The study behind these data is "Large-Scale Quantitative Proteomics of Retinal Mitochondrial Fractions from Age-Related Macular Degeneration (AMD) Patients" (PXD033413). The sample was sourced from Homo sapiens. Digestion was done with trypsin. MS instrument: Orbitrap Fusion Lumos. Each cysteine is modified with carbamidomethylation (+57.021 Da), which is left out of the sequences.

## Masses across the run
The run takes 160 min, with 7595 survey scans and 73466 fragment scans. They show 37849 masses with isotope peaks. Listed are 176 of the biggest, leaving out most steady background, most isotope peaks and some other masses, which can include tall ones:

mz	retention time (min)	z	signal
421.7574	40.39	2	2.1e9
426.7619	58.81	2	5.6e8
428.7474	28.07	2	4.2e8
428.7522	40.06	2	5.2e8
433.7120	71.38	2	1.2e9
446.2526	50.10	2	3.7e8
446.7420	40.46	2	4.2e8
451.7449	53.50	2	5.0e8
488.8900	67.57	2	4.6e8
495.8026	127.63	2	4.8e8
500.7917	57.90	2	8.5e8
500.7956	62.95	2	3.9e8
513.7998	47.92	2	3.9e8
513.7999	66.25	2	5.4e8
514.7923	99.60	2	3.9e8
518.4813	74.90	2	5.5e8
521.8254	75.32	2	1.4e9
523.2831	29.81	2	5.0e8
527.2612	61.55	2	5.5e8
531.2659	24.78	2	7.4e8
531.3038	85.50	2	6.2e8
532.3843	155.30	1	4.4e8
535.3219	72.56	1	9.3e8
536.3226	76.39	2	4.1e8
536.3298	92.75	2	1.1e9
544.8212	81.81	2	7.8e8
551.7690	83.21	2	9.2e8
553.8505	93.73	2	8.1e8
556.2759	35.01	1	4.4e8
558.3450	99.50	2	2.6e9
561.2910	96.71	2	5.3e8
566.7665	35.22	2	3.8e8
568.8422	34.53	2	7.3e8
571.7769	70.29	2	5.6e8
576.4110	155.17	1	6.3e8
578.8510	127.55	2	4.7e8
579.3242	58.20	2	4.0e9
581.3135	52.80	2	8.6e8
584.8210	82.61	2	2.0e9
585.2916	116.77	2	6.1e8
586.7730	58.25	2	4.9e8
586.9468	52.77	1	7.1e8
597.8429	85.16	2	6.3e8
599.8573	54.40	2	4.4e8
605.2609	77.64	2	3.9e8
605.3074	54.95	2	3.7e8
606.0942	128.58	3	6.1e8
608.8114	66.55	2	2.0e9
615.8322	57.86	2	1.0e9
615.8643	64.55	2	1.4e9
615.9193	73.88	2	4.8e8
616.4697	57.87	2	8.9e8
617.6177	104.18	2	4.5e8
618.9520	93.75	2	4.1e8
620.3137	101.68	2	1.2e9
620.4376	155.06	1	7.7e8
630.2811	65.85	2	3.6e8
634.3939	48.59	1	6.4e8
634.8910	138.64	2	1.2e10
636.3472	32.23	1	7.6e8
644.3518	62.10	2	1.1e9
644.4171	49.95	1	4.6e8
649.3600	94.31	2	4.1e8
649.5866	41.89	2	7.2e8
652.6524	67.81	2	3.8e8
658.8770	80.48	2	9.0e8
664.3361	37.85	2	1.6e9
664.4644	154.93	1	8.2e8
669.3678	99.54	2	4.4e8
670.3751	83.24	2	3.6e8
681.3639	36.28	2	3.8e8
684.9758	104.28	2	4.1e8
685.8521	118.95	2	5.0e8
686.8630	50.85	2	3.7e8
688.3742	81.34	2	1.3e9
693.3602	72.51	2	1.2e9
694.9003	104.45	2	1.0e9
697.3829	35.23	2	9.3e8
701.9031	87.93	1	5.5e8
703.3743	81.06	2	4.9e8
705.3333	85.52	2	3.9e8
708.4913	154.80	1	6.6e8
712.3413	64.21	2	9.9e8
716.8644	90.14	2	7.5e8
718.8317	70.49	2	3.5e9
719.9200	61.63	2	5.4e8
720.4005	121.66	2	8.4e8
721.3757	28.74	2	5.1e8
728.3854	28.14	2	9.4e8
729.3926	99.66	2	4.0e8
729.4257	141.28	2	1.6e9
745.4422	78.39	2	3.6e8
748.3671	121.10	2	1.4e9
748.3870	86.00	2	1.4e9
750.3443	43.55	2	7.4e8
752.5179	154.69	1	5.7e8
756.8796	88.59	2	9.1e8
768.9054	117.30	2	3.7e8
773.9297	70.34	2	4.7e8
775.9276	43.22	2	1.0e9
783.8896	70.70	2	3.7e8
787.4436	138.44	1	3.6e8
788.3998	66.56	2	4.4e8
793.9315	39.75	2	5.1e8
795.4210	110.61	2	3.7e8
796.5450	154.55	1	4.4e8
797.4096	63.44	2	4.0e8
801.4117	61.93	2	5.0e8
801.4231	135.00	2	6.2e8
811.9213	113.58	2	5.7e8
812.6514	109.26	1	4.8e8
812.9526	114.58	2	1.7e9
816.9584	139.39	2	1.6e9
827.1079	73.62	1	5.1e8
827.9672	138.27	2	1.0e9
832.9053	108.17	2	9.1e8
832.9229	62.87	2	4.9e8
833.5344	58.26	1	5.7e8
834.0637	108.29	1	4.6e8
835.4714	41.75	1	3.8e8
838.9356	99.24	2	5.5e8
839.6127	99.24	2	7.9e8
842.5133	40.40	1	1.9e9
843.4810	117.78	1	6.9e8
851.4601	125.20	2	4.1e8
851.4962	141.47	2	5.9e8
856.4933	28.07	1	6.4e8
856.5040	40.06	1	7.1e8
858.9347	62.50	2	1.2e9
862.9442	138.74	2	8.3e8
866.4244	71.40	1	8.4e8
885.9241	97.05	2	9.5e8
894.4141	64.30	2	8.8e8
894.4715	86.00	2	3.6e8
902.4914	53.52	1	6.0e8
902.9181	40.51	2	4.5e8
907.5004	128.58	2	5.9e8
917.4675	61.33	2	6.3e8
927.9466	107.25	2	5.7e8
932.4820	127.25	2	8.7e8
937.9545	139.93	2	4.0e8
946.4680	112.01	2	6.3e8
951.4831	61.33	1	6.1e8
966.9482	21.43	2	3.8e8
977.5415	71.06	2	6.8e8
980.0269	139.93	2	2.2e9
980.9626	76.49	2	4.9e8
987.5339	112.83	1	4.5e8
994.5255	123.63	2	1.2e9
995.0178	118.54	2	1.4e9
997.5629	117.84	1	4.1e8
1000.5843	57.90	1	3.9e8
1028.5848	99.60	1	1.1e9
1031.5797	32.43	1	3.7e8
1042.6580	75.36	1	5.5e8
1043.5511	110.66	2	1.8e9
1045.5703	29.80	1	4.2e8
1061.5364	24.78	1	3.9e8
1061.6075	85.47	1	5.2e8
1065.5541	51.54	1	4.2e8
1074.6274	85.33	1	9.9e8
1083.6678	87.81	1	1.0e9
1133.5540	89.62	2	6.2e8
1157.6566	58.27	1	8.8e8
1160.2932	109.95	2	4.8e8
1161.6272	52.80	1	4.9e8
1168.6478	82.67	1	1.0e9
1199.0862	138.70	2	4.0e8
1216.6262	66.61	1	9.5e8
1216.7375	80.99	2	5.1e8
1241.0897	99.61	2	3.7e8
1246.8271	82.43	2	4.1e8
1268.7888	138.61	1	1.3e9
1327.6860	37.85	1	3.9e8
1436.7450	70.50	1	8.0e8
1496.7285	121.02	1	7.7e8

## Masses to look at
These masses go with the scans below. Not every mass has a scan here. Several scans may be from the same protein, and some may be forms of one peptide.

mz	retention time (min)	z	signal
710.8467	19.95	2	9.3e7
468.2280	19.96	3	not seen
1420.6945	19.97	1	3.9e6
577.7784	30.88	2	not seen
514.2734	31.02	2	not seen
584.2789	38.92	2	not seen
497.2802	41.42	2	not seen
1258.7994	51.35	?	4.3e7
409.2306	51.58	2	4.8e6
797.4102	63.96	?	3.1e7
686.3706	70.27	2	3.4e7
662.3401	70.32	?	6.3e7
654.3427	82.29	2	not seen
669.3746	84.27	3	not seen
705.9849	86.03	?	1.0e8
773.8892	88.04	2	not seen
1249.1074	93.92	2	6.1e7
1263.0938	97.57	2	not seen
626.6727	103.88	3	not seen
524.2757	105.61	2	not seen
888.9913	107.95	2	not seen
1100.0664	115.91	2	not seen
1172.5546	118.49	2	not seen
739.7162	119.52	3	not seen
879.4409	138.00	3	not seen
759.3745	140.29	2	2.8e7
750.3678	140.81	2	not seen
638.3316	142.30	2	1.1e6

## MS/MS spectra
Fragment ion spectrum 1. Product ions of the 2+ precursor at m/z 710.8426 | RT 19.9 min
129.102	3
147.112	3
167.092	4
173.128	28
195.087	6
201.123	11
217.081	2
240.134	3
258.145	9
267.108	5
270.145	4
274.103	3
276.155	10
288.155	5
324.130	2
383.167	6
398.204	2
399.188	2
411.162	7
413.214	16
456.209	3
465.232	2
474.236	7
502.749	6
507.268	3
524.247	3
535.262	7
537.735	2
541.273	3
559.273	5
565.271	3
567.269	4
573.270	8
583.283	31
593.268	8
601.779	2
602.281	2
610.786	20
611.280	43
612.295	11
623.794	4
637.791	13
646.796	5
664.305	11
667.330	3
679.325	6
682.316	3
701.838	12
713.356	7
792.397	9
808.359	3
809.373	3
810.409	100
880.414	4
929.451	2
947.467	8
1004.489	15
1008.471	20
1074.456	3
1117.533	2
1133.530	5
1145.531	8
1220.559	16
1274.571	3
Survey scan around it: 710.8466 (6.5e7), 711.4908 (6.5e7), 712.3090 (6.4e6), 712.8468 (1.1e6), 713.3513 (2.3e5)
Putative peptide: SLSEGHPTAQHEK
How sure: firm, 99%
From: Very long-chain specific acyl-CoA dehydrogenase, mitochondrial (ACADVL, P49748)
Peak assignments: {"y7": 810.41, "b6": 611.28, "a6": 583.28, "a2": 173.13, "b10": 1008.47, "y11(2+)": 610.79, "y3": 413.21, "y11": 1220.56, "y9": 1004.49, "b12(2+)": 637.79, "precursor-H2O(2+)": 701.84, "b2": 201.12, "int(PTAQHE)": 664.31, "y2": 276.16, "y7-H2O": 792.40, "y2-H2O": 258.15, "b6-H2O": 593.27, "b11": 1145.53, "y8": 947.47, "b11(2+)": 573.27, "int(PTAQH)": 535.26, "y8(2+)": 474.24, "int(SEGH)": 411.16, "y6": 713.36, "y9(2+)": 502.75, "int(GH)": 195.09, "int(HE)": 267.11, "y10": 1133.53, "b3": 288.16, "int(GH-CO)": 167.09, "y10(2+)": 567.27, "b9": 880.41, "b3-H2O": 270.15, "b8": 809.37, "y4": 541.27, "int(SEG)": 274.10, "y4-NH3": 524.25, "y1": 147.11, "y1-H2O": 129.10, "y12(2+)": 667.33, "b12": 1274.57, "b5-H2O": 456.21, "int(PTAQ)": 398.20, "y11-H2O(2+) 13C": 602.28, "a11": 1117.53, "int(SE)": 217.08, "b4-H2O": 399.19, "y11-H2O(2+)": 601.78, "y8-H2O": 929.45, "int(EGH)": 324.13, "y8-H2O(2+)": 465.23}

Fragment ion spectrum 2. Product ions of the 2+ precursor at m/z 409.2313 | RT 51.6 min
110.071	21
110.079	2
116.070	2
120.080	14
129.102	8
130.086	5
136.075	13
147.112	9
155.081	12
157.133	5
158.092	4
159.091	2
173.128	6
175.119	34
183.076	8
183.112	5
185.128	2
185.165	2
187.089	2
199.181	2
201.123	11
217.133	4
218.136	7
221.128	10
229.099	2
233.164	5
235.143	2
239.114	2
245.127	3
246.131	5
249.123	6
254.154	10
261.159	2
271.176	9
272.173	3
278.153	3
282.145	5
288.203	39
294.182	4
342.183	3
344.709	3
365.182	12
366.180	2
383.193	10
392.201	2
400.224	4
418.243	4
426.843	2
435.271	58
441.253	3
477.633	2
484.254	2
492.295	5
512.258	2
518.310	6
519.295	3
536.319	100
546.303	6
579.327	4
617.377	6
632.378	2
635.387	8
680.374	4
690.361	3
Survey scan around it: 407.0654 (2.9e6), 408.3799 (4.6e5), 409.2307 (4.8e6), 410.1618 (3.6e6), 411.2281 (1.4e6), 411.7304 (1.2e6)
Putative peptide: (pyro)-EAVTFLR
How sure: fair, 75%
From: Dihydrolipoyllysine-residue succinyltransferase component of 2-oxoglutarate dehydrogenase complex, mitochondrial (DLST, P36957), if the peptide is right
Peak assignments: {"y4": 536.32, "y3": 435.27, "y2": 288.20, "y1": 175.12, "immonium F": 120.08, "b4-H2O": 365.18, "a2": 155.08, "int(VT)": 201.12, "int(TF-CO)": 221.13, "b4": 383.19, "y2-NH3": 271.18, "y5": 635.39, "b2": 183.08, "y5-H2O": 617.38, "int(TF)": 249.12, "int(VT-CO)": 173.13, "y4-H2O": 518.31, "b3": 282.15, "int(FL-CO)": 233.16, "int(VT-H2O)": 183.11, "precursor-H2O(2+)": 400.22, "y1-NH3": 158.09, "y3-NH3": 418.24, "y4-NH3": 519.30, "y6-H2O(2+)": 344.71, "int(FL)": 261.16}

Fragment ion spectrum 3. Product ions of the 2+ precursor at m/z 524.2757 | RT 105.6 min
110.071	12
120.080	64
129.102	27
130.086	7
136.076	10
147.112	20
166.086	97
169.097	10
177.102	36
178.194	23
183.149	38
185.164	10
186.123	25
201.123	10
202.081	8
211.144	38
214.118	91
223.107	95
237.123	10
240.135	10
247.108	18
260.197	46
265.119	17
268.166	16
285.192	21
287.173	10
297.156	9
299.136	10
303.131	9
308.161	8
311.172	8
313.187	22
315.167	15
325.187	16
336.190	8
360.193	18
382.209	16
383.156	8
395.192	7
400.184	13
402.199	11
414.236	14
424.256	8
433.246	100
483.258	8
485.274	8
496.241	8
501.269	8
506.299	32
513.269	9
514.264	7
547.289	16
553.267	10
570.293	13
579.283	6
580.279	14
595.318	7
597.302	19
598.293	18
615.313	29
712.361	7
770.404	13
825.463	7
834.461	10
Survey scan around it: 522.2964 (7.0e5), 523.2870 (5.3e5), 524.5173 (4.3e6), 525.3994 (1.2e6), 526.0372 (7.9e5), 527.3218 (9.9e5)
Putative peptide: GGVVTSNPLGF
How sure: firm, 99%
From: Very long-chain specific acyl-CoA dehydrogenase, mitochondrial (ACADVL, P49748)
Peak assignments: {"y4": 433.25, "y1": 166.09, "y2": 223.11, "b3": 214.12, "immonium F": 120.08, "int(PL-CO)": 183.15, "int(PL)": 211.14, "b7": 615.31, "a3": 186.12, "b4": 313.19, "a4": 285.19, "b7-H2O": 597.30, "b7-NH3": 598.29, "int(PLG)": 268.17, "int(NPL)": 325.19, "y5": 547.29, "int(NPLG)": 382.21, "b5": 414.24, "int(TSNP)": 400.18, "int(VTSN)": 402.20, "int(VT)": 201.12, "int(SNP)": 299.14, "int(TSN)": 303.13, "b6": 501.27, "y3": 336.19, "b6-H2O": 483.26, "int(SN)": 202.08, "b8": 712.36, "b9": 825.46}

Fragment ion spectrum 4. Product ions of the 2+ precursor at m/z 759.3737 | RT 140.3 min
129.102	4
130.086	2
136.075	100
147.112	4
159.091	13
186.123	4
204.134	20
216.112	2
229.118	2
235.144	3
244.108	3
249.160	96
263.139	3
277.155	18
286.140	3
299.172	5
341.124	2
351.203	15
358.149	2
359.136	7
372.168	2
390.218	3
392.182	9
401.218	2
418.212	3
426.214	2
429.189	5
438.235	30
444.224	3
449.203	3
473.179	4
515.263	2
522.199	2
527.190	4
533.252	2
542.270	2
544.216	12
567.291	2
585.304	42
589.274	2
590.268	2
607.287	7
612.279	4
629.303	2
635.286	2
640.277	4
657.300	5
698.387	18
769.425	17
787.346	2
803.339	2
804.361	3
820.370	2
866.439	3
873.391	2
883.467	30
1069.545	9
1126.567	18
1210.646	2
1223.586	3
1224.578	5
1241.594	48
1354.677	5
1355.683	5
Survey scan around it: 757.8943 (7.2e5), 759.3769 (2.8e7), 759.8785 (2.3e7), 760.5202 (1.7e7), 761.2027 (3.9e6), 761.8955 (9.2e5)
Putative peptide: YLDGWNAIFSFGK
How sure: firm, 99%
From: Sterol 26-hydroxylase, mitochondrial (CYP27A1, Q02318)
Peak assignments: {"immonium Y": 136.08, "a2": 249.16, "y11": 1241.59, "y5": 585.30, "y8": 883.47, "y4": 438.24, "y2": 204.13, "y6": 698.39, "b2": 277.16, "y10": 1126.57, "y7": 769.43, "y3": 351.20, "immonium W": 159.09, "y9": 1069.55, "b3": 392.18, "int(DGW)": 359.14, "a5": 607.29, "int(NAI)": 299.17, "int(GWNA)": 429.19, "y12 13C": 1355.68, "y11-NH3": 1224.58, "y12": 1354.68, "y1-H2O": 129.10, "y1": 147.11, "y2-H2O": 186.12, "int(DGWN)": 473.18, "int(GW)": 244.11, "y8-NH3": 866.44, "y11-H2O": 1223.59, "int(LDG)": 286.14, "b4": 449.20, "y5-H2O": 567.29, "int(GWN)": 358.15, "b5": 635.29, "b7": 820.37, "int(WNA)": 372.17, "int(LD)": 229.12, "y1-NH3": 130.09, "int(GW-CO)": 216.11, "b7-NH3": 803.34}

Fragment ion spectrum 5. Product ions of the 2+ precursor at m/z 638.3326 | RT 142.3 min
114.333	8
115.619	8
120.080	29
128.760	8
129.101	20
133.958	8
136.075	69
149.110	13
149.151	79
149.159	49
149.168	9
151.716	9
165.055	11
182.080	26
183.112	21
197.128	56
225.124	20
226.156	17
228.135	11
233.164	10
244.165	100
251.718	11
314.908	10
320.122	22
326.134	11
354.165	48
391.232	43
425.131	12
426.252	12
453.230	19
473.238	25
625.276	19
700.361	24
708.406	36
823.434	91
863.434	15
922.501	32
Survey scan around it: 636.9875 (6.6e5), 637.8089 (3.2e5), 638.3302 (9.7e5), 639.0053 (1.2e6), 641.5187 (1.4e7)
Putative peptide: (pyro)-EIEVDGFLFPK
How sure: fair, 75%
From: Sterol 26-hydroxylase, mitochondrial (CYP27A1, Q02318), if the peptide is right
Peak assignments: {"y2": 244.17, "y7": 823.43, "a2": 197.13, "b3": 354.17, "y3": 391.23, "y6": 708.41, "y8": 922.50, "immonium F": 120.08, "int(DGF)": 320.12, "b2": 225.12, "y1-H2O": 129.10, "b6": 625.28, "b4": 453.23, "y2-H2O": 226.16}

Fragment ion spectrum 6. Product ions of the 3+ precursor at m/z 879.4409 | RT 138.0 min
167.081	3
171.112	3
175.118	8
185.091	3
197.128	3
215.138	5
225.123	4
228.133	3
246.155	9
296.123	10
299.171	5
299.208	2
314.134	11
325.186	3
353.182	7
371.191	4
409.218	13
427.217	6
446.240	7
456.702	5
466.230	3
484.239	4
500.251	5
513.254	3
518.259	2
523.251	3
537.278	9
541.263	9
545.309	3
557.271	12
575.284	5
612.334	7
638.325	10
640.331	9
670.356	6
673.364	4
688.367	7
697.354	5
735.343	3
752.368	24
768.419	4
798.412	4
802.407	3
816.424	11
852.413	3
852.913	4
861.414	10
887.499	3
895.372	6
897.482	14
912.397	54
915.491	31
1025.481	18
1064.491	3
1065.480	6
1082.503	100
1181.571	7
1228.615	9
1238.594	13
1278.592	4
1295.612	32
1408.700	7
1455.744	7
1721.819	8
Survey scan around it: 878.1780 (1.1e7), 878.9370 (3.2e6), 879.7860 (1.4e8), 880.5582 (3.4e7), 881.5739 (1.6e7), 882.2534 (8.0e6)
Putative peptide: ELGAFGLQVPSELGGVGLCNTQYAR
How sure: firm, 99%
From: Very long-chain specific acyl-CoA dehydrogenase, mitochondrial (ACADVL, P49748)
Peak assignments: {"y9": 1082.50, "y7": 912.40, "y12": 1295.61, "b9": 915.49, "y6": 752.37, "y8": 1025.48, "b9-H2O": 897.48, "y3": 409.22, "y11": 1238.59, "b6-H2O": 557.27, "b8": 816.42, "int(PSE)": 314.13, "int(PSE-H2O)": 296.12, "y5": 638.33, "y16(2+)": 861.41, "y2": 246.16, "int(PSELGG)": 541.26, "y4": 537.28, "b12": 1228.62, "y1": 175.12, "y16": 1721.82, "b4-H2O": 353.18, "b7": 688.37, "b15": 1455.74, "y13": 1408.70, "int(FGLQ)": 446.24, "y10": 1181.57, "int(PSEL)": 427.22, "b7-H2O": 670.36, "y7-NH3": 895.37, "y9-NH3": 1065.48, "y7(2+)": 456.70, "int(GLQ)": 299.17, "a2": 215.14, "b5-H2O": 500.25, "b6": 575.28, "b8-H2O": 798.41, "y12-NH3": 1278.59, "int(PSELG)": 484.24, "b2-H2O": 225.12, "y16-H2O(2+) 13C": 852.91, "b4": 371.19, "int(PS)": 185.09, "int(LG)": 171.11, "y16-H2O(2+)": 852.41, "int(QV)": 228.13, "y6-NH3": 735.34, "a9": 887.50, "int(VP)": 197.13, "y9-H2O": 1064.49, "int(PS-H2O)": 167.08, "int(QVP)": 325.19, "b5": 518.26}

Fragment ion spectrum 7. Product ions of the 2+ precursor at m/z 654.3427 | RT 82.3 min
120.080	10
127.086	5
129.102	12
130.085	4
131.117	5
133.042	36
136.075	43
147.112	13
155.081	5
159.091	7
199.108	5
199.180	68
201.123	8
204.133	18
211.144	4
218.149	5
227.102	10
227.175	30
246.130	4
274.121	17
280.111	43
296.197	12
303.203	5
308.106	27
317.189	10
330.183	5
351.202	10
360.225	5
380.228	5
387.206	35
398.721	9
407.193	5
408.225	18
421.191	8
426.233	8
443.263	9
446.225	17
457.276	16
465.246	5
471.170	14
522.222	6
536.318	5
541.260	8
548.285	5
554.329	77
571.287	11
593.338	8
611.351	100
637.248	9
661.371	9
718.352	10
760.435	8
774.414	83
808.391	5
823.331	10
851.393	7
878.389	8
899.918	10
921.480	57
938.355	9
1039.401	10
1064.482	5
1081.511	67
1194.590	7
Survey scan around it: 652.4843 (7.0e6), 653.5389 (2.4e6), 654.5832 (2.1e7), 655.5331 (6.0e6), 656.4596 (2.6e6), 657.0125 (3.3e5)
Putative peptide: ILCFYGPPGVGK
How sure: firm, 99%
From: Lon protease homolog, mitochondrial (LONP1, P36776)
Peak assignments: {"y7": 611.35, "y8": 774.41, "y6": 554.33, "a2": 199.18, "y10": 1081.51, "y9": 921.48, "immonium Y": 136.08, "int(CF-CO)": 280.11, "immonium C(cam)": 133.04, "b3": 387.21, "b2": 227.18, "int(CF)": 308.11, "y2": 204.13, "int(PPGVG)": 408.23, "int(LC)": 274.12, "y5": 457.28, "int(CFY)": 471.17, "y1": 147.11, "y1-H2O": 129.10, "immonium F": 120.08, "int(PPGV)": 351.20, "y10(2+)": 541.26, "int(LCF)": 421.19, "y11": 1194.59, "int(GP-CO)": 127.09, "int(GP)": 155.08, "y3": 303.20, "y10-NH3": 1064.48, "y4": 360.23, "y1-NH3": 130.09}

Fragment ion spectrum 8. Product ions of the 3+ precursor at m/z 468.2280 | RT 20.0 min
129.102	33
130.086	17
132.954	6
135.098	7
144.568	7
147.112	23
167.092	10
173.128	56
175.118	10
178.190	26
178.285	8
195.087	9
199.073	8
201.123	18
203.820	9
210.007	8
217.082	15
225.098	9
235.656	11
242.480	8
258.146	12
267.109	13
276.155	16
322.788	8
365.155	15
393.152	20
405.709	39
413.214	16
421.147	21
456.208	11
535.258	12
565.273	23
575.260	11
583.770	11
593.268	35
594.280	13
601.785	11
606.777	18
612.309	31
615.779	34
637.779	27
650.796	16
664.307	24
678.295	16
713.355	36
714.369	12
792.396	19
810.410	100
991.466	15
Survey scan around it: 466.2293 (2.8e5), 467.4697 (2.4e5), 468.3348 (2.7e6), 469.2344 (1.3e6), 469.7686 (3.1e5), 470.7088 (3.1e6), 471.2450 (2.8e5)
Compared with scan 1, the neutral mass is about 18.01 Da lighter. Recurring here: scan 1's b2, y1, y2, y3, y6 and y7. Shifted by that mass, divided by the ion's charge: that scan's b6 to 593.27, y11(2+) to 601.79.
Putative peptide: SLS(-h2o)EGHPTAQHEK
How sure: fair, 65%
Competing matches: SLSE(-h2o)GHPTAQHEK [speculative, 20%]
Same sequence; the site is what is uncertain.
From: Very long-chain specific acyl-CoA dehydrogenase, mitochondrial (ACADVL, P49748)
Peak assignments, taking the likeliest candidate: {"y7": 810.41, "a2": 173.13, "y7(2+)": 405.71, "y6": 713.36, "b6": 593.27, "y1-H2O": 129.10, "y5": 612.31, "int(PTAQHE)": 664.31, "a6": 565.27, "y1": 147.11, "int(S(-h2o)EGH)": 393.15, "y7-H2O": 792.40, "b2": 201.12, "y1-NH3": 130.09, "y3": 413.21, "y2": 276.16, "int(HE)": 267.11, "int(PTAQH)": 535.26, "y2-H2O": 258.15, "b6-H2O": 575.26, "y11(2+)": 601.79, "b5": 456.21, "int(GH-CO)": 167.09, "int(GH)": 195.09, "int(S(-h2o)E)": 199.07}

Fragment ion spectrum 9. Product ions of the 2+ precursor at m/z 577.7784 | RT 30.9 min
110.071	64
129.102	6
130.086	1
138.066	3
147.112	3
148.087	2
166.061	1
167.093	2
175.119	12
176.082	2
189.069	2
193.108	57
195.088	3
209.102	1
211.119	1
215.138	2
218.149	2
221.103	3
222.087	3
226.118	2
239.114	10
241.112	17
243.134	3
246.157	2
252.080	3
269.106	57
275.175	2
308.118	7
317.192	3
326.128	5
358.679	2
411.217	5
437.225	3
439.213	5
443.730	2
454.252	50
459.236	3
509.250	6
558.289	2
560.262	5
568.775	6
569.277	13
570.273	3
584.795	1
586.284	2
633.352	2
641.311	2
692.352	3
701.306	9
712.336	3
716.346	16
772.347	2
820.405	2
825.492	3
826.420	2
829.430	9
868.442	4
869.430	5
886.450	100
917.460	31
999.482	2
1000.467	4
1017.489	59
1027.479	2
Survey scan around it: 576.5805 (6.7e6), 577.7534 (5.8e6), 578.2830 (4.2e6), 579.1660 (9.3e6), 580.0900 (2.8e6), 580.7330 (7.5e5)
Putative peptide: HMGLFDHAAR
How sure: firm, 99%
From: Isocitrate dehydrogenase [NAD] subunit alpha, mitochondrial (IDH3A, P50213)
Peak assignments: {"y8": 886.45, "immonium H": 110.07, "y9": 1017.49, "b2": 269.11, "y4": 454.25, "a2": 241.11, "y6": 716.35, "y5": 569.28, "y1": 175.12, "y7": 829.43, "b6": 701.31, "b3-H2O": 308.12, "precursor-H2O(2+)": 568.78, "y9(2+)": 509.25, "b3": 326.13, "a4": 411.22, "b4": 439.21, "y8-NH3": 869.43, "y9-NH3": 1000.47, "y8-H2O": 868.44, "y3": 317.19, "y4-NH3": 437.23, "y6(2+)": 358.68, "y9-H2O": 999.48, "int(MG)": 189.07, "a5": 558.29, "b5": 586.28, "y2": 246.16, "y8(2+)": 443.73, "int(HA)": 209.10}

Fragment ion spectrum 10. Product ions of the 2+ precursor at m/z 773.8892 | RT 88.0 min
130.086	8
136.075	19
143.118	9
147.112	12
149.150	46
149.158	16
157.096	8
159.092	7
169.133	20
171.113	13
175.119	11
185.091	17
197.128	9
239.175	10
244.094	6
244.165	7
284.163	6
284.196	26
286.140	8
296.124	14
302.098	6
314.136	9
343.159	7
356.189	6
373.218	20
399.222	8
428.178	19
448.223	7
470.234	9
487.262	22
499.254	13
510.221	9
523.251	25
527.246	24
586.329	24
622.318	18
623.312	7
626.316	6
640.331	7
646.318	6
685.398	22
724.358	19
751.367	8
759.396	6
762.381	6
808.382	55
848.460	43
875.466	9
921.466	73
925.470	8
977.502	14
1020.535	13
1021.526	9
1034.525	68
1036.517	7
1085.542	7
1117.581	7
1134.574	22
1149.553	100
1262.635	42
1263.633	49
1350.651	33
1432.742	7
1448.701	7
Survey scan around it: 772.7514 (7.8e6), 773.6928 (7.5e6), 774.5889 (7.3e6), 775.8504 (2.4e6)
Putative peptide: VPSENVLGEVGS(fo)GFK
How sure: good, 85%
From: Very long-chain specific acyl-CoA dehydrogenase, mitochondrial (ACADVL, P49748)
Peak assignments: {"y9": 921.47, "y8": 808.38, "y12": 1263.63, "y13": 1350.65, "y5": 523.25, "b5": 527.25, "y11": 1134.57, "a2": 169.13, "int(PSEN)": 428.18, "y14(2+)": 724.36, "y6": 622.32, "int(PSE-H2O)": 296.12, "a5": 499.25, "y10": 1020.54, "y1": 147.11, "b2": 197.13, "b5-NH3": 510.22, "int(PSE)": 314.14, "y1-NH3": 130.09, "b9": 925.47, "y7": 751.37, "int(GEV)": 286.14, "int(VLGE)": 399.22, "int(PSENVL)": 640.33, "y12-H2O(2+)": 623.31, "y4-H2O": 448.22, "int(ENV)": 343.16, "b3": 284.16, "b6": 626.32}

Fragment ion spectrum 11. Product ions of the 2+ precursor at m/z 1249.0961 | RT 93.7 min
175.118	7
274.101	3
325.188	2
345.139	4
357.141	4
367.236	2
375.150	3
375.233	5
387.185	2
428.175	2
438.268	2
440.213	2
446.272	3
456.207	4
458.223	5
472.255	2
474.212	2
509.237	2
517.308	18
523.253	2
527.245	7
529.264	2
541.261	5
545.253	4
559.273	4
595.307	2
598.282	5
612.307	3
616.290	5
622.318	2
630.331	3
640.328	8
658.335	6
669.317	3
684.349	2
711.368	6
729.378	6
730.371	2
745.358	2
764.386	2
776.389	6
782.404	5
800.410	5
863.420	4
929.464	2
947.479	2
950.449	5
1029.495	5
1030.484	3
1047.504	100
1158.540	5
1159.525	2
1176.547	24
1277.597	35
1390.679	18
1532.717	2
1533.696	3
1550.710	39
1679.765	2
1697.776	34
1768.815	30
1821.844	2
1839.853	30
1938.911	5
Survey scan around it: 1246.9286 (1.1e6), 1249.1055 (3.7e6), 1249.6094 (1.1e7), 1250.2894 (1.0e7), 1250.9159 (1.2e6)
Putative peptide: LASGETVAAFCLTEPSSGSDAASIR
How sure: firm, 99%
From: Very long-chain specific acyl-CoA dehydrogenase, mitochondrial (ACADVL, P49748)
Peak assignments: {"y11": 1047.50, "y15": 1550.71, "y13": 1277.60, "y16": 1697.78, "y17": 1768.82, "y18": 1839.85, "y12": 1176.55, "y5": 517.31, "y14": 1390.68, "b7-H2O": 640.33, "y1": 175.12, "b8-H2O": 711.37, "b8": 729.38, "y8": 776.39, "b7": 658.34, "y3": 375.23, "y12-H2O": 1158.54, "b6-H2O": 541.26, "y19": 1938.91, "y10": 950.45, "b9-H2O": 782.40, "b9": 800.41, "y11-H2O": 1029.50, "b5": 458.22, "y9": 863.42, "int(ASGE)": 345.14, "b6": 559.27, "int(SGET)": 375.15, "y11-NH3": 1030.48, "y4": 446.27, "y15-NH3": 1533.70, "int(SGE)": 274.10, "b10-H2O": 929.46, "b5-H2O": 440.21, "y12-NH3": 1159.53, "y16-H2O": 1679.77, "y18-H2O": 1821.84, "int(GETV)": 387.19, "b10": 947.48}

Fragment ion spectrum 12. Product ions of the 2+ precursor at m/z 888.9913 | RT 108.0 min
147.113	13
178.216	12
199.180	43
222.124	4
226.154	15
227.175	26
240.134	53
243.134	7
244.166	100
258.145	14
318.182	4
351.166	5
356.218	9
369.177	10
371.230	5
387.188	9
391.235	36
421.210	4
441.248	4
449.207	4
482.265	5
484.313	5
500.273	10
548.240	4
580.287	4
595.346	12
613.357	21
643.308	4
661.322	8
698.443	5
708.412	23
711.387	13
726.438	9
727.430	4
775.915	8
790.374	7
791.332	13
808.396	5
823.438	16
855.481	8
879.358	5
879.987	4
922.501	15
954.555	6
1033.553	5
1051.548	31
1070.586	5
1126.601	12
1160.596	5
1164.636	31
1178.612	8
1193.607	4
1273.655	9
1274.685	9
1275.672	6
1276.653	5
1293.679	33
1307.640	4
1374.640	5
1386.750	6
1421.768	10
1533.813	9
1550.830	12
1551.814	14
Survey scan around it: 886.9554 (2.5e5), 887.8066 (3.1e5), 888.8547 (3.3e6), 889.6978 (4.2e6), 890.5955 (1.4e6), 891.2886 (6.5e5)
Putative peptide: IIEKEIEVDGFLFPK
How sure: firm, 99%
From: Sterol 26-hydroxylase, mitochondrial (CYP27A1, Q02318)
Peak assignments: {"y2": 244.17, "int(EK-H2O)": 240.13, "a2": 199.18, "y3": 391.24, "y11": 1293.68, "y9": 1051.55, "y10": 1164.64, "b2": 227.18, "y6": 708.41, "b5": 613.36, "y7": 823.44, "y2-H2O": 226.15, "y8": 922.50, "int(EK)": 258.15, "y1": 147.11, "y12(2+)": 711.39, "y13": 1550.83, "b5-H2O": 595.35, "b10": 1126.60, "int(IEKE)": 500.27, "y12": 1421.77, "int(EKE-H2O)": 369.18, "b6": 726.44, "int(EKE)": 387.19, "b3": 356.22, "b13": 1533.81, "b11": 1273.66, "b7": 855.48, "y13(2+)": 775.92, "int(IE)": 243.13, "b12": 1386.75, "b8": 954.56, "y11-H2O": 1275.67, "int(IEK)": 371.23, "b4": 484.31, "a6": 698.44, "y11-NH3": 1276.65, "precursor-H2O(2+)": 879.99, "int(GFL)": 318.18}

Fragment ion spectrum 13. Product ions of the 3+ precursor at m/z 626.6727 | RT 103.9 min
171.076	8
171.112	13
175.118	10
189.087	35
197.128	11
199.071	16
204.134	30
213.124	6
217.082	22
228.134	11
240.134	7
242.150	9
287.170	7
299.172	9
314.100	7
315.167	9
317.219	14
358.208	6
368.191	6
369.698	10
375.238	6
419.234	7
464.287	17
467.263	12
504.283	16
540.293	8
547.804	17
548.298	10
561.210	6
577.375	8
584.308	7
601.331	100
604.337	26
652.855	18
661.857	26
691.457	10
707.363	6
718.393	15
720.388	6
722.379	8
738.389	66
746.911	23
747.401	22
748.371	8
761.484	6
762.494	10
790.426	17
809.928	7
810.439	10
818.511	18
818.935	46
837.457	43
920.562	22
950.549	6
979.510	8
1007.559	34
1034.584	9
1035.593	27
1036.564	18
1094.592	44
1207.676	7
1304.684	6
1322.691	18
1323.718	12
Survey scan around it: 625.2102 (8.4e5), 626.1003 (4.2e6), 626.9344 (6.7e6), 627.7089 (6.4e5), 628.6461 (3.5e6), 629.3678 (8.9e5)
Putative peptide: AGLGSGLS(fo)LSGLVHPELSR
How sure: good, 90%
From: Very long-chain specific acyl-CoA dehydrogenase, mitochondrial (ACADVL, P49748)
Peak assignments: {"y5": 601.33, "y6": 738.39, "y16(2+)": 818.94, "y10": 1094.59, "y7": 837.46, "y9": 1007.56, "y11(2+)": 604.34, "y12(2+)": 661.86, "y14(2+)": 746.91, "y12": 1322.69, "y12-H2O(2+)": 652.86, "y10(2+)": 547.80, "y15(2+)": 790.43, "y4": 504.28, "y13(2+)": 718.39, "int(GL)": 171.11, "y8-NH3(2+)": 467.26, "int(GLG)": 228.13, "y6(2+)": 369.70, "y1": 175.12, "b4": 299.17, "b3": 242.15, "int(GLGS)": 315.17, "y11": 1207.68, "y5-NH3": 584.31, "y16-H2O(2+)": 809.93, "y7(2+)": 419.23, "y3": 375.24, "y6-H2O": 720.39, "b5-H2O": 368.19, "y3-NH3": 358.21, "y12-H2O": 1304.68, "y8": 950.55}

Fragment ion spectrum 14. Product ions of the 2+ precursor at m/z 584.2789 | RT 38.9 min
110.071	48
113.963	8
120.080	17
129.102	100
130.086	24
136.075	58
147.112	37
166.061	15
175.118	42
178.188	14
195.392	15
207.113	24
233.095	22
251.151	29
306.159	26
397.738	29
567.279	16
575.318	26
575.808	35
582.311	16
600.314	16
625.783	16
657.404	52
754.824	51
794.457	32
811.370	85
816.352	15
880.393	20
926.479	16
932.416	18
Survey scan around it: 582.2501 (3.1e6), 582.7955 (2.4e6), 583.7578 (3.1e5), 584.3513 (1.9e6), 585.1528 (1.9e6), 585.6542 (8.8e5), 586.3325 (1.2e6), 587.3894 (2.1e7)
Putative peptide: none found

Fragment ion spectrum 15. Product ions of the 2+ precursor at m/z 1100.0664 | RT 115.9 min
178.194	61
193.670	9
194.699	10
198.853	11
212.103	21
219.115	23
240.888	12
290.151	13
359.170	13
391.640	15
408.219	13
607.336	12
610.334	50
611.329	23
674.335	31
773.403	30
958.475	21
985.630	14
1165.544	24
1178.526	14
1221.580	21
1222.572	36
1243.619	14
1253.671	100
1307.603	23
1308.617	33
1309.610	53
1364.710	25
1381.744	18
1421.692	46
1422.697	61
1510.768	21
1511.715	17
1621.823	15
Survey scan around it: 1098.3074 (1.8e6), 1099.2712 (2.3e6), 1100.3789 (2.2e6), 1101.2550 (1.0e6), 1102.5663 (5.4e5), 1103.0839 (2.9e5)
Putative peptide: ASAFALQEQPVVNAVID(-h2o)DTTK
How sure: speculative, 15%
Competing matches: ASAFALQEQPVVNAVIDD(-h2o)TTK [speculative, 15%]; ASAFALQEQPVVNAVIDDT(-h2o)TK [speculative, 5%]; ASAFALQEQPVVNAVIDDTT(-h2o)K [speculative, 5%]
Same sequence; the site is what is uncertain.
From: Dihydrolipoyllysine-residue succinyltransferase component of 2-oxoglutarate dehydrogenase complex, mitochondrial (DLST, P36957), if the peptide is right
Peak assignments, taking the likeliest candidate: {"y12": 1253.67, "y6": 674.34, "y7": 773.40, "y13-NH3": 1364.71, "b3-H2O": 212.10, "y9": 958.48, "y14": 1510.77, "b4-H2O": 359.17, "int(AFA)": 290.15}

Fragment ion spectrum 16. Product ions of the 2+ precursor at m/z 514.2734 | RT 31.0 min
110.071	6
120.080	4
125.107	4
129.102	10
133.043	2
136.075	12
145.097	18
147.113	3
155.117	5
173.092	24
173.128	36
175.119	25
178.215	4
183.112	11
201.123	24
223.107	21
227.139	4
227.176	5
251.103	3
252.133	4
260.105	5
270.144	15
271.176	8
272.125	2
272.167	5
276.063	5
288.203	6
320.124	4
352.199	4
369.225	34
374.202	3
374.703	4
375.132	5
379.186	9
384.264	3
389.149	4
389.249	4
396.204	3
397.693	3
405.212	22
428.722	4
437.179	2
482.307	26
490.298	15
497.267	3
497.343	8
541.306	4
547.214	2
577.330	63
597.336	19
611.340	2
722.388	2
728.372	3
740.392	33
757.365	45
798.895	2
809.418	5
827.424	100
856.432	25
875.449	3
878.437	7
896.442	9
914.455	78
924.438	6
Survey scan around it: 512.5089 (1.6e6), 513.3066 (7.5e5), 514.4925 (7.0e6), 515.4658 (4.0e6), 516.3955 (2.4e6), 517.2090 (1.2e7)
Putative peptide: LSSYSTTIR
How sure: firm, 99%
From: Cytochrome P450 7B1 (CYP7B1, O75881)
Peak assignments: {"y7": 827.42, "y8": 914.46, "y5": 577.33, "a2": 173.13, "y6": 740.39, "y1": 175.12, "b2": 201.12, "y7-H2O(2+)": 405.21, "int(SY-CO)": 223.11, "b3-H2O": 270.14, "y4": 490.30, "immonium Y": 136.08, "b2-H2O": 183.11, "y8-H2O": 896.44, "y2-NH3": 271.18, "y2": 288.20, "y7-H2O": 809.42, "y3": 389.25, "int(SY)": 251.10, "y6-H2O": 722.39}

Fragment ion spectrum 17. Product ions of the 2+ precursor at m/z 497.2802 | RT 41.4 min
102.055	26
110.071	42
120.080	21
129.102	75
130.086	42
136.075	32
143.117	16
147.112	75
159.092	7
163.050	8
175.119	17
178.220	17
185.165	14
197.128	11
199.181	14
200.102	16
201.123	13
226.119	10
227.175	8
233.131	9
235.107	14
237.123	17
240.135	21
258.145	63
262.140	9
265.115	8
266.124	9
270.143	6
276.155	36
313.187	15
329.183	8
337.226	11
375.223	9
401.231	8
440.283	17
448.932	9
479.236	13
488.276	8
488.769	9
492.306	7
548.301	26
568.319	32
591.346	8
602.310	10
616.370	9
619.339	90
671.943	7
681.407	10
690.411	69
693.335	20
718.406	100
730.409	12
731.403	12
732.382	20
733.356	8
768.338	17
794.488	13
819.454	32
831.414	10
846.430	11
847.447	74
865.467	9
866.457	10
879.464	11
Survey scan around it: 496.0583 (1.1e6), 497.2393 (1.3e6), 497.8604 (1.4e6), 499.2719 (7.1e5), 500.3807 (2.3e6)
Putative peptide: RLMFAVEK
How sure: firm, 99%
From: Protein odr-4 homolog (ODR4, Q5SWX8)
Peak assignments: {"b6": 718.41, "b5": 619.34, "y1-H2O": 129.10, "y1": 147.11, "b7": 847.45, "a6": 690.41, "y2-H2O": 258.15, "y1-NH3": 130.09, "y2": 276.16, "a7": 819.45, "b4": 548.30, "immonium E": 102.06, "immonium F": 120.08, "b5-NH3": 602.31, "y3": 375.22, "precursor-NH3(2+)": 488.77, "a5": 591.35, "b3": 401.23, "precursor-H2O(2+)": 488.28}

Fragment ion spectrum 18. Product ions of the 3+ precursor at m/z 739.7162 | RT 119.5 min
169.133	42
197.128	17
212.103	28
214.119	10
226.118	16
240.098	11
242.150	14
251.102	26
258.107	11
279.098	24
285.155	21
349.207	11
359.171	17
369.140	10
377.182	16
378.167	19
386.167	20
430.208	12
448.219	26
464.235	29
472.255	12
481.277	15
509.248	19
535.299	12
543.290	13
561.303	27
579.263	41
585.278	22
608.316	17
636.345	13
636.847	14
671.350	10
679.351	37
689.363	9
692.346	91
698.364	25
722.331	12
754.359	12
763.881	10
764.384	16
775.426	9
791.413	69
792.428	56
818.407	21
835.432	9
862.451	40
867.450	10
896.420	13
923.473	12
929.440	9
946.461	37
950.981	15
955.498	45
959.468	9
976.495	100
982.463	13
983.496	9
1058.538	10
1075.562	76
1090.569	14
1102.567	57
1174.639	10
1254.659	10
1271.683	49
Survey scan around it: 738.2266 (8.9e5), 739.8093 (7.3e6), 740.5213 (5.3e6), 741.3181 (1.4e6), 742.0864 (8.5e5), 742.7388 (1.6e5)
Putative peptide: ASAFALQEQPVVNAVIDDTTK
How sure: firm, 99%
From: Dihydrolipoyllysine-residue succinyltransferase component of 2-oxoglutarate dehydrogenase complex, mitochondrial (DLST, P36957)
Peak assignments: {"y9": 976.50, "y6": 692.35, "y10": 1075.56, "y7": 791.41, "y12": 1271.68, "int(PV-CO)": 169.13, "y5": 579.26, "y8": 862.45, "b9": 946.46, "y4": 464.24, "b3-H2O": 212.10, "b6": 561.30, "b5": 448.22, "b8": 818.41, "int(VNA)": 285.16, "int(QEQ)": 386.17, "b4-H2O": 359.17, "int(PV)": 197.13, "int(QP)": 226.12, "b4": 377.18, "int(PVVNA)": 481.28, "int(LQ)": 242.15, "y12(2+) 13C": 636.85, "b6-H2O": 543.29, "y12(2+)": 636.35, "b5-H2O": 430.21, "y3": 349.21, "int(QE)": 258.11, "int(QE-H2O)": 240.10, "y11": 1174.64, "y10-NH3": 1058.54, "b7-H2O": 671.35, "int(VN)": 214.12, "y12-NH3": 1254.66, "b9-NH3": 929.44, "b7": 689.36, "y9-NH3": 959.47}

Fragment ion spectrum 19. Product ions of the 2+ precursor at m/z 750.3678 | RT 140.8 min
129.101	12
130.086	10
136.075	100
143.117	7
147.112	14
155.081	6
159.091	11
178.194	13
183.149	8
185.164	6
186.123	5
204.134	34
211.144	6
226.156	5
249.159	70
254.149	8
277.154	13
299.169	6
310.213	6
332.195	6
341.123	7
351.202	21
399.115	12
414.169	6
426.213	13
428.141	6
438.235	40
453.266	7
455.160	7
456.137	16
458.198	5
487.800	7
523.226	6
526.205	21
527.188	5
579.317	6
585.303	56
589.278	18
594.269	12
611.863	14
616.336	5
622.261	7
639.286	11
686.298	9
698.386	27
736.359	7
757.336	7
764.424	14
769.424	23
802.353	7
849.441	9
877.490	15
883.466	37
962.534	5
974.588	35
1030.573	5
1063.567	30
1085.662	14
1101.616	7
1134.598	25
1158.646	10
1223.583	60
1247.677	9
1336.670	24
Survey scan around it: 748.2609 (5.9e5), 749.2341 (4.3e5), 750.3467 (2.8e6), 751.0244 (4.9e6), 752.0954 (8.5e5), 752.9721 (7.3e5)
Against scan 4, the neutral mass is about 18.01 Da lighter. Recurring here: scan 4's y1, y2, y3, y4, y5, y6, y7 and y8. Shifted by that mass: that scan's b7 to 802.35, y11 to 1223.58, y12 to 1336.67.
Putative peptide: YLD(-h2o)GWNAIFSFGK
How sure: good, 85%
From: Sterol 26-hydroxylase, mitochondrial (CYP27A1, Q02318)
Peak assignments: {"immonium Y": 136.08, "a2": 249.16, "y11": 1223.58, "y5": 585.30, "y4": 438.24, "y8": 883.47, "y2": 204.13, "y6": 698.39, "y12": 1336.67, "y7": 769.42, "y3": 351.20, "y1": 147.11, "b2": 277.15, "y1-H2O": 129.10, "immonium W": 159.09, "y1-NH3": 130.09, "int(D(-h2o)GW)": 341.12, "b7": 802.35, "int(AIF)": 332.20, "int(NAI)": 299.17, "y2-H2O": 186.12}

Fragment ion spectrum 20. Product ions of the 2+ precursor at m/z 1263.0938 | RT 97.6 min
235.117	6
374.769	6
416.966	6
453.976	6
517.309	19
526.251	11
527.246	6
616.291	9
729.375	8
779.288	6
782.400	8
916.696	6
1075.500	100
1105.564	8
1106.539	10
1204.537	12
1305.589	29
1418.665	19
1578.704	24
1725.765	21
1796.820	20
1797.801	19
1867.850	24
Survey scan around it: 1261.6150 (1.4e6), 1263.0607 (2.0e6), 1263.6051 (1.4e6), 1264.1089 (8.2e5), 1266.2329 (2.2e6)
Putative peptide: LASGETVAAFCLTEPSSGS(fo)DAASIR
How sure: speculative, 10%
Competing matches: LASGETVAAFCLTEPS(fo)SGSDAASIR [speculative, 10%]; LASGETVAAFCLTEPSS(fo)GSDAASIR [speculative, 10%]
Same sequence; the site is what is uncertain.
From: Very long-chain specific acyl-CoA dehydrogenase, mitochondrial (ACADVL, P49748), if the peptide is right
Peak assignments, taking the likeliest candidate: {"y11": 1075.50, "y13": 1305.59, "y18": 1867.85, "y15": 1578.70, "y16": 1725.77, "y17": 1796.82, "y5": 517.31, "y14": 1418.67, "y12": 1204.54, "b8": 729.38, "b9-H2O": 782.40}

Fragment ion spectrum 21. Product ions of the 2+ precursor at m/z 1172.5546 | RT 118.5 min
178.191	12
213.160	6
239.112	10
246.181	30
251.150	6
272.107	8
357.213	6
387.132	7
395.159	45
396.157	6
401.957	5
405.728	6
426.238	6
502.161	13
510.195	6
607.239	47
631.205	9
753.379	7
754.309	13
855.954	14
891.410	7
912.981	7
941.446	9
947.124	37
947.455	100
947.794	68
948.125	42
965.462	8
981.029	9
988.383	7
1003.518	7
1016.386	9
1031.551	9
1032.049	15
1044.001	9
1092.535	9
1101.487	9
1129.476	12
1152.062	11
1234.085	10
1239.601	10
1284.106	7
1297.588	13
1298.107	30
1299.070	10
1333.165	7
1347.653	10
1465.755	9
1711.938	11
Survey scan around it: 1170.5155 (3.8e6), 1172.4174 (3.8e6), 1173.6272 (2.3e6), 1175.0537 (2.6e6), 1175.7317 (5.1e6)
Putative peptide: not identified

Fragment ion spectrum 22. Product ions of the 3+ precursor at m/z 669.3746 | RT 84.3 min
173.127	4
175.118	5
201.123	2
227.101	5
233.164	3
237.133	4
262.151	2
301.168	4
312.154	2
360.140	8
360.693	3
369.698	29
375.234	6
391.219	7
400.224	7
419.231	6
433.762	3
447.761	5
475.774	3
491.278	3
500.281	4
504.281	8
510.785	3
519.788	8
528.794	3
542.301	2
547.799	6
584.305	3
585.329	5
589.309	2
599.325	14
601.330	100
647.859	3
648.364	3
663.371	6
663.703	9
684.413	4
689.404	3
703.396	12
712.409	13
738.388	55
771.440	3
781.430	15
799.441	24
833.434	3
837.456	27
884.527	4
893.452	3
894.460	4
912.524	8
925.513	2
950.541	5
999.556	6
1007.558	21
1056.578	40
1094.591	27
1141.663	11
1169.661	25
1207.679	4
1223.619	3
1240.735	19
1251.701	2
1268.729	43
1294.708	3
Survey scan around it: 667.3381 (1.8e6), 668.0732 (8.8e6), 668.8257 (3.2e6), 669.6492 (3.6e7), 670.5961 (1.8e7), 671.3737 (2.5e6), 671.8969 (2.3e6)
Relative to scan 13, this peptide measures about 128.11 Da heavier. Shared peaks include that scan's y6(2+), y7, y7(2+), y8, y9, y10, y10(2+) and y11.
Putative peptide: RAGLGSGLSLSGLVHPELSR
How sure: firm, 99%
From: Very long-chain specific acyl-CoA dehydrogenase, mitochondrial (ACADVL, P49748)
Peak assignments: {"y5": 601.33, "y6": 738.39, "b14": 1268.73, "b12": 1056.58, "y6(2+)": 369.70, "y10": 1094.59, "y7": 837.46, "b13": 1169.66, "b9": 799.44, "y9": 1007.56, "a14": 1240.74, "b9-H2O": 781.43, "b7": 599.33, "b8": 712.41, "b15(2+)": 703.40, "a13": 1141.66, "precursor-NH3(3+)": 663.70, "y4": 504.28, "b10": 912.52, "b12-H2O(2+)": 519.79, "b9(2+)": 400.22, "b9-H2O(2+)": 391.22, "y3": 375.23, "y10(2+)": 547.80, "precursor-H2O(3+)": 663.37, "y7(2+)": 419.23, "b11": 999.56, "b10-H2O(2+)": 447.76, "y8": 950.54, "y1": 175.12, "int(PE)": 227.10, "b13(2+)": 585.33, "a10": 884.53, "b11(2+)": 500.28, "y5(2+)": 301.17, "a8": 684.41, "int(VH)": 237.13, "y11": 1207.68, "int(LS-CO)": 173.13, "y5-NH3": 584.31, "b12(2+)": 528.79, "y12": 1294.71, "b11-H2O(2+)": 491.28, "y12(2+) 13C": 648.36, "y6-H2O(2+)": 360.69, "y12(2+)": 647.86, "y8(2+)": 475.77, "b14-NH3": 1251.70, "y2": 262.15, "y19(2+)": 925.51, "b6": 542.30, "int(LS)": 201.12}

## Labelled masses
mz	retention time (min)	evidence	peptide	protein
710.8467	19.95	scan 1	SLSEGHPTAQHEK	ACADVL
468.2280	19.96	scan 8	SLS(-h2o)EGHPTAQHEK (site uncertain)	ACADVL
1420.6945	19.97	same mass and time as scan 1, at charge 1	SLSEGHPTAQHEK	ACADVL
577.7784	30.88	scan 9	HMGLFDHAAR	IDH3A
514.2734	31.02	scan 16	LSSYSTTIR	CYP7B1
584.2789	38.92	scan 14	unknown	-
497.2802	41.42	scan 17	RLMFAVEK	ODR4
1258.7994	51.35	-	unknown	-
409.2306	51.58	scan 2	(pyro)-EAVTFLR (uncertain)	DLST, if the peptide is right
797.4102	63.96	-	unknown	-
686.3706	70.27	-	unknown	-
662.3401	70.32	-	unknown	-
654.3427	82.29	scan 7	ILCFYGPPGVGK	LONP1
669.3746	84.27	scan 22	RAGLGSGLSLSGLVHPELSR	ACADVL
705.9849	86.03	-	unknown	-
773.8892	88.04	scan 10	VPSENVLGEVGS(fo)GFK	ACADVL
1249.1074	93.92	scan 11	LASGETVAAFCLTEPSSGSDAASIR	ACADVL
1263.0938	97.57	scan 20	LASGETVAAFCLTEPSSGS(fo)DAASIR (only a guess)	ACADVL, if the peptide is right
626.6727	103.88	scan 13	AGLGSGLS(fo)LSGLVHPELSR	ACADVL
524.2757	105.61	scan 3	GGVVTSNPLGF	ACADVL
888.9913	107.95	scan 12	IIEKEIEVDGFLFPK	CYP27A1
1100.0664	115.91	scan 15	ASAFALQEQPVVNAVID(-h2o)DTTK (only a guess)	DLST, if the peptide is right
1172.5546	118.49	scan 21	unknown	-
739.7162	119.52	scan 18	ASAFALQEQPVVNAVIDDTTK	DLST
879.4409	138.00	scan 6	ELGAFGLQVPSELGGVGLCNTQYAR	ACADVL
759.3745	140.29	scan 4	YLDGWNAIFSFGK	CYP27A1
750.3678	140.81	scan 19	YLD(-h2o)GWNAIFSFGK	CYP27A1
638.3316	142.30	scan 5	(pyro)-EIEVDGFLFPK (uncertain)	CYP27A1, if the peptide is right

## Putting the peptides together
- Scans 1, 3, 6, 8, 10, 11, 13 and 22: 7 peptides of Very long-chain specific acyl-CoA dehydrogenase, mitochondrial (ACADVL, P49748). These scans cover residues 138-162, 205-229, 317-331, 512-531, 588-600 and 645-655 of its 655 residues. Scan 20 may belong here too.
- Scans 4, 12 and 19: 2 peptides of Sterol 26-hydroxylase, mitochondrial (CYP27A1, Q02318). These scans cover residues 271-283 and 406-420 of its 531 residues. Scan 5 may belong here too.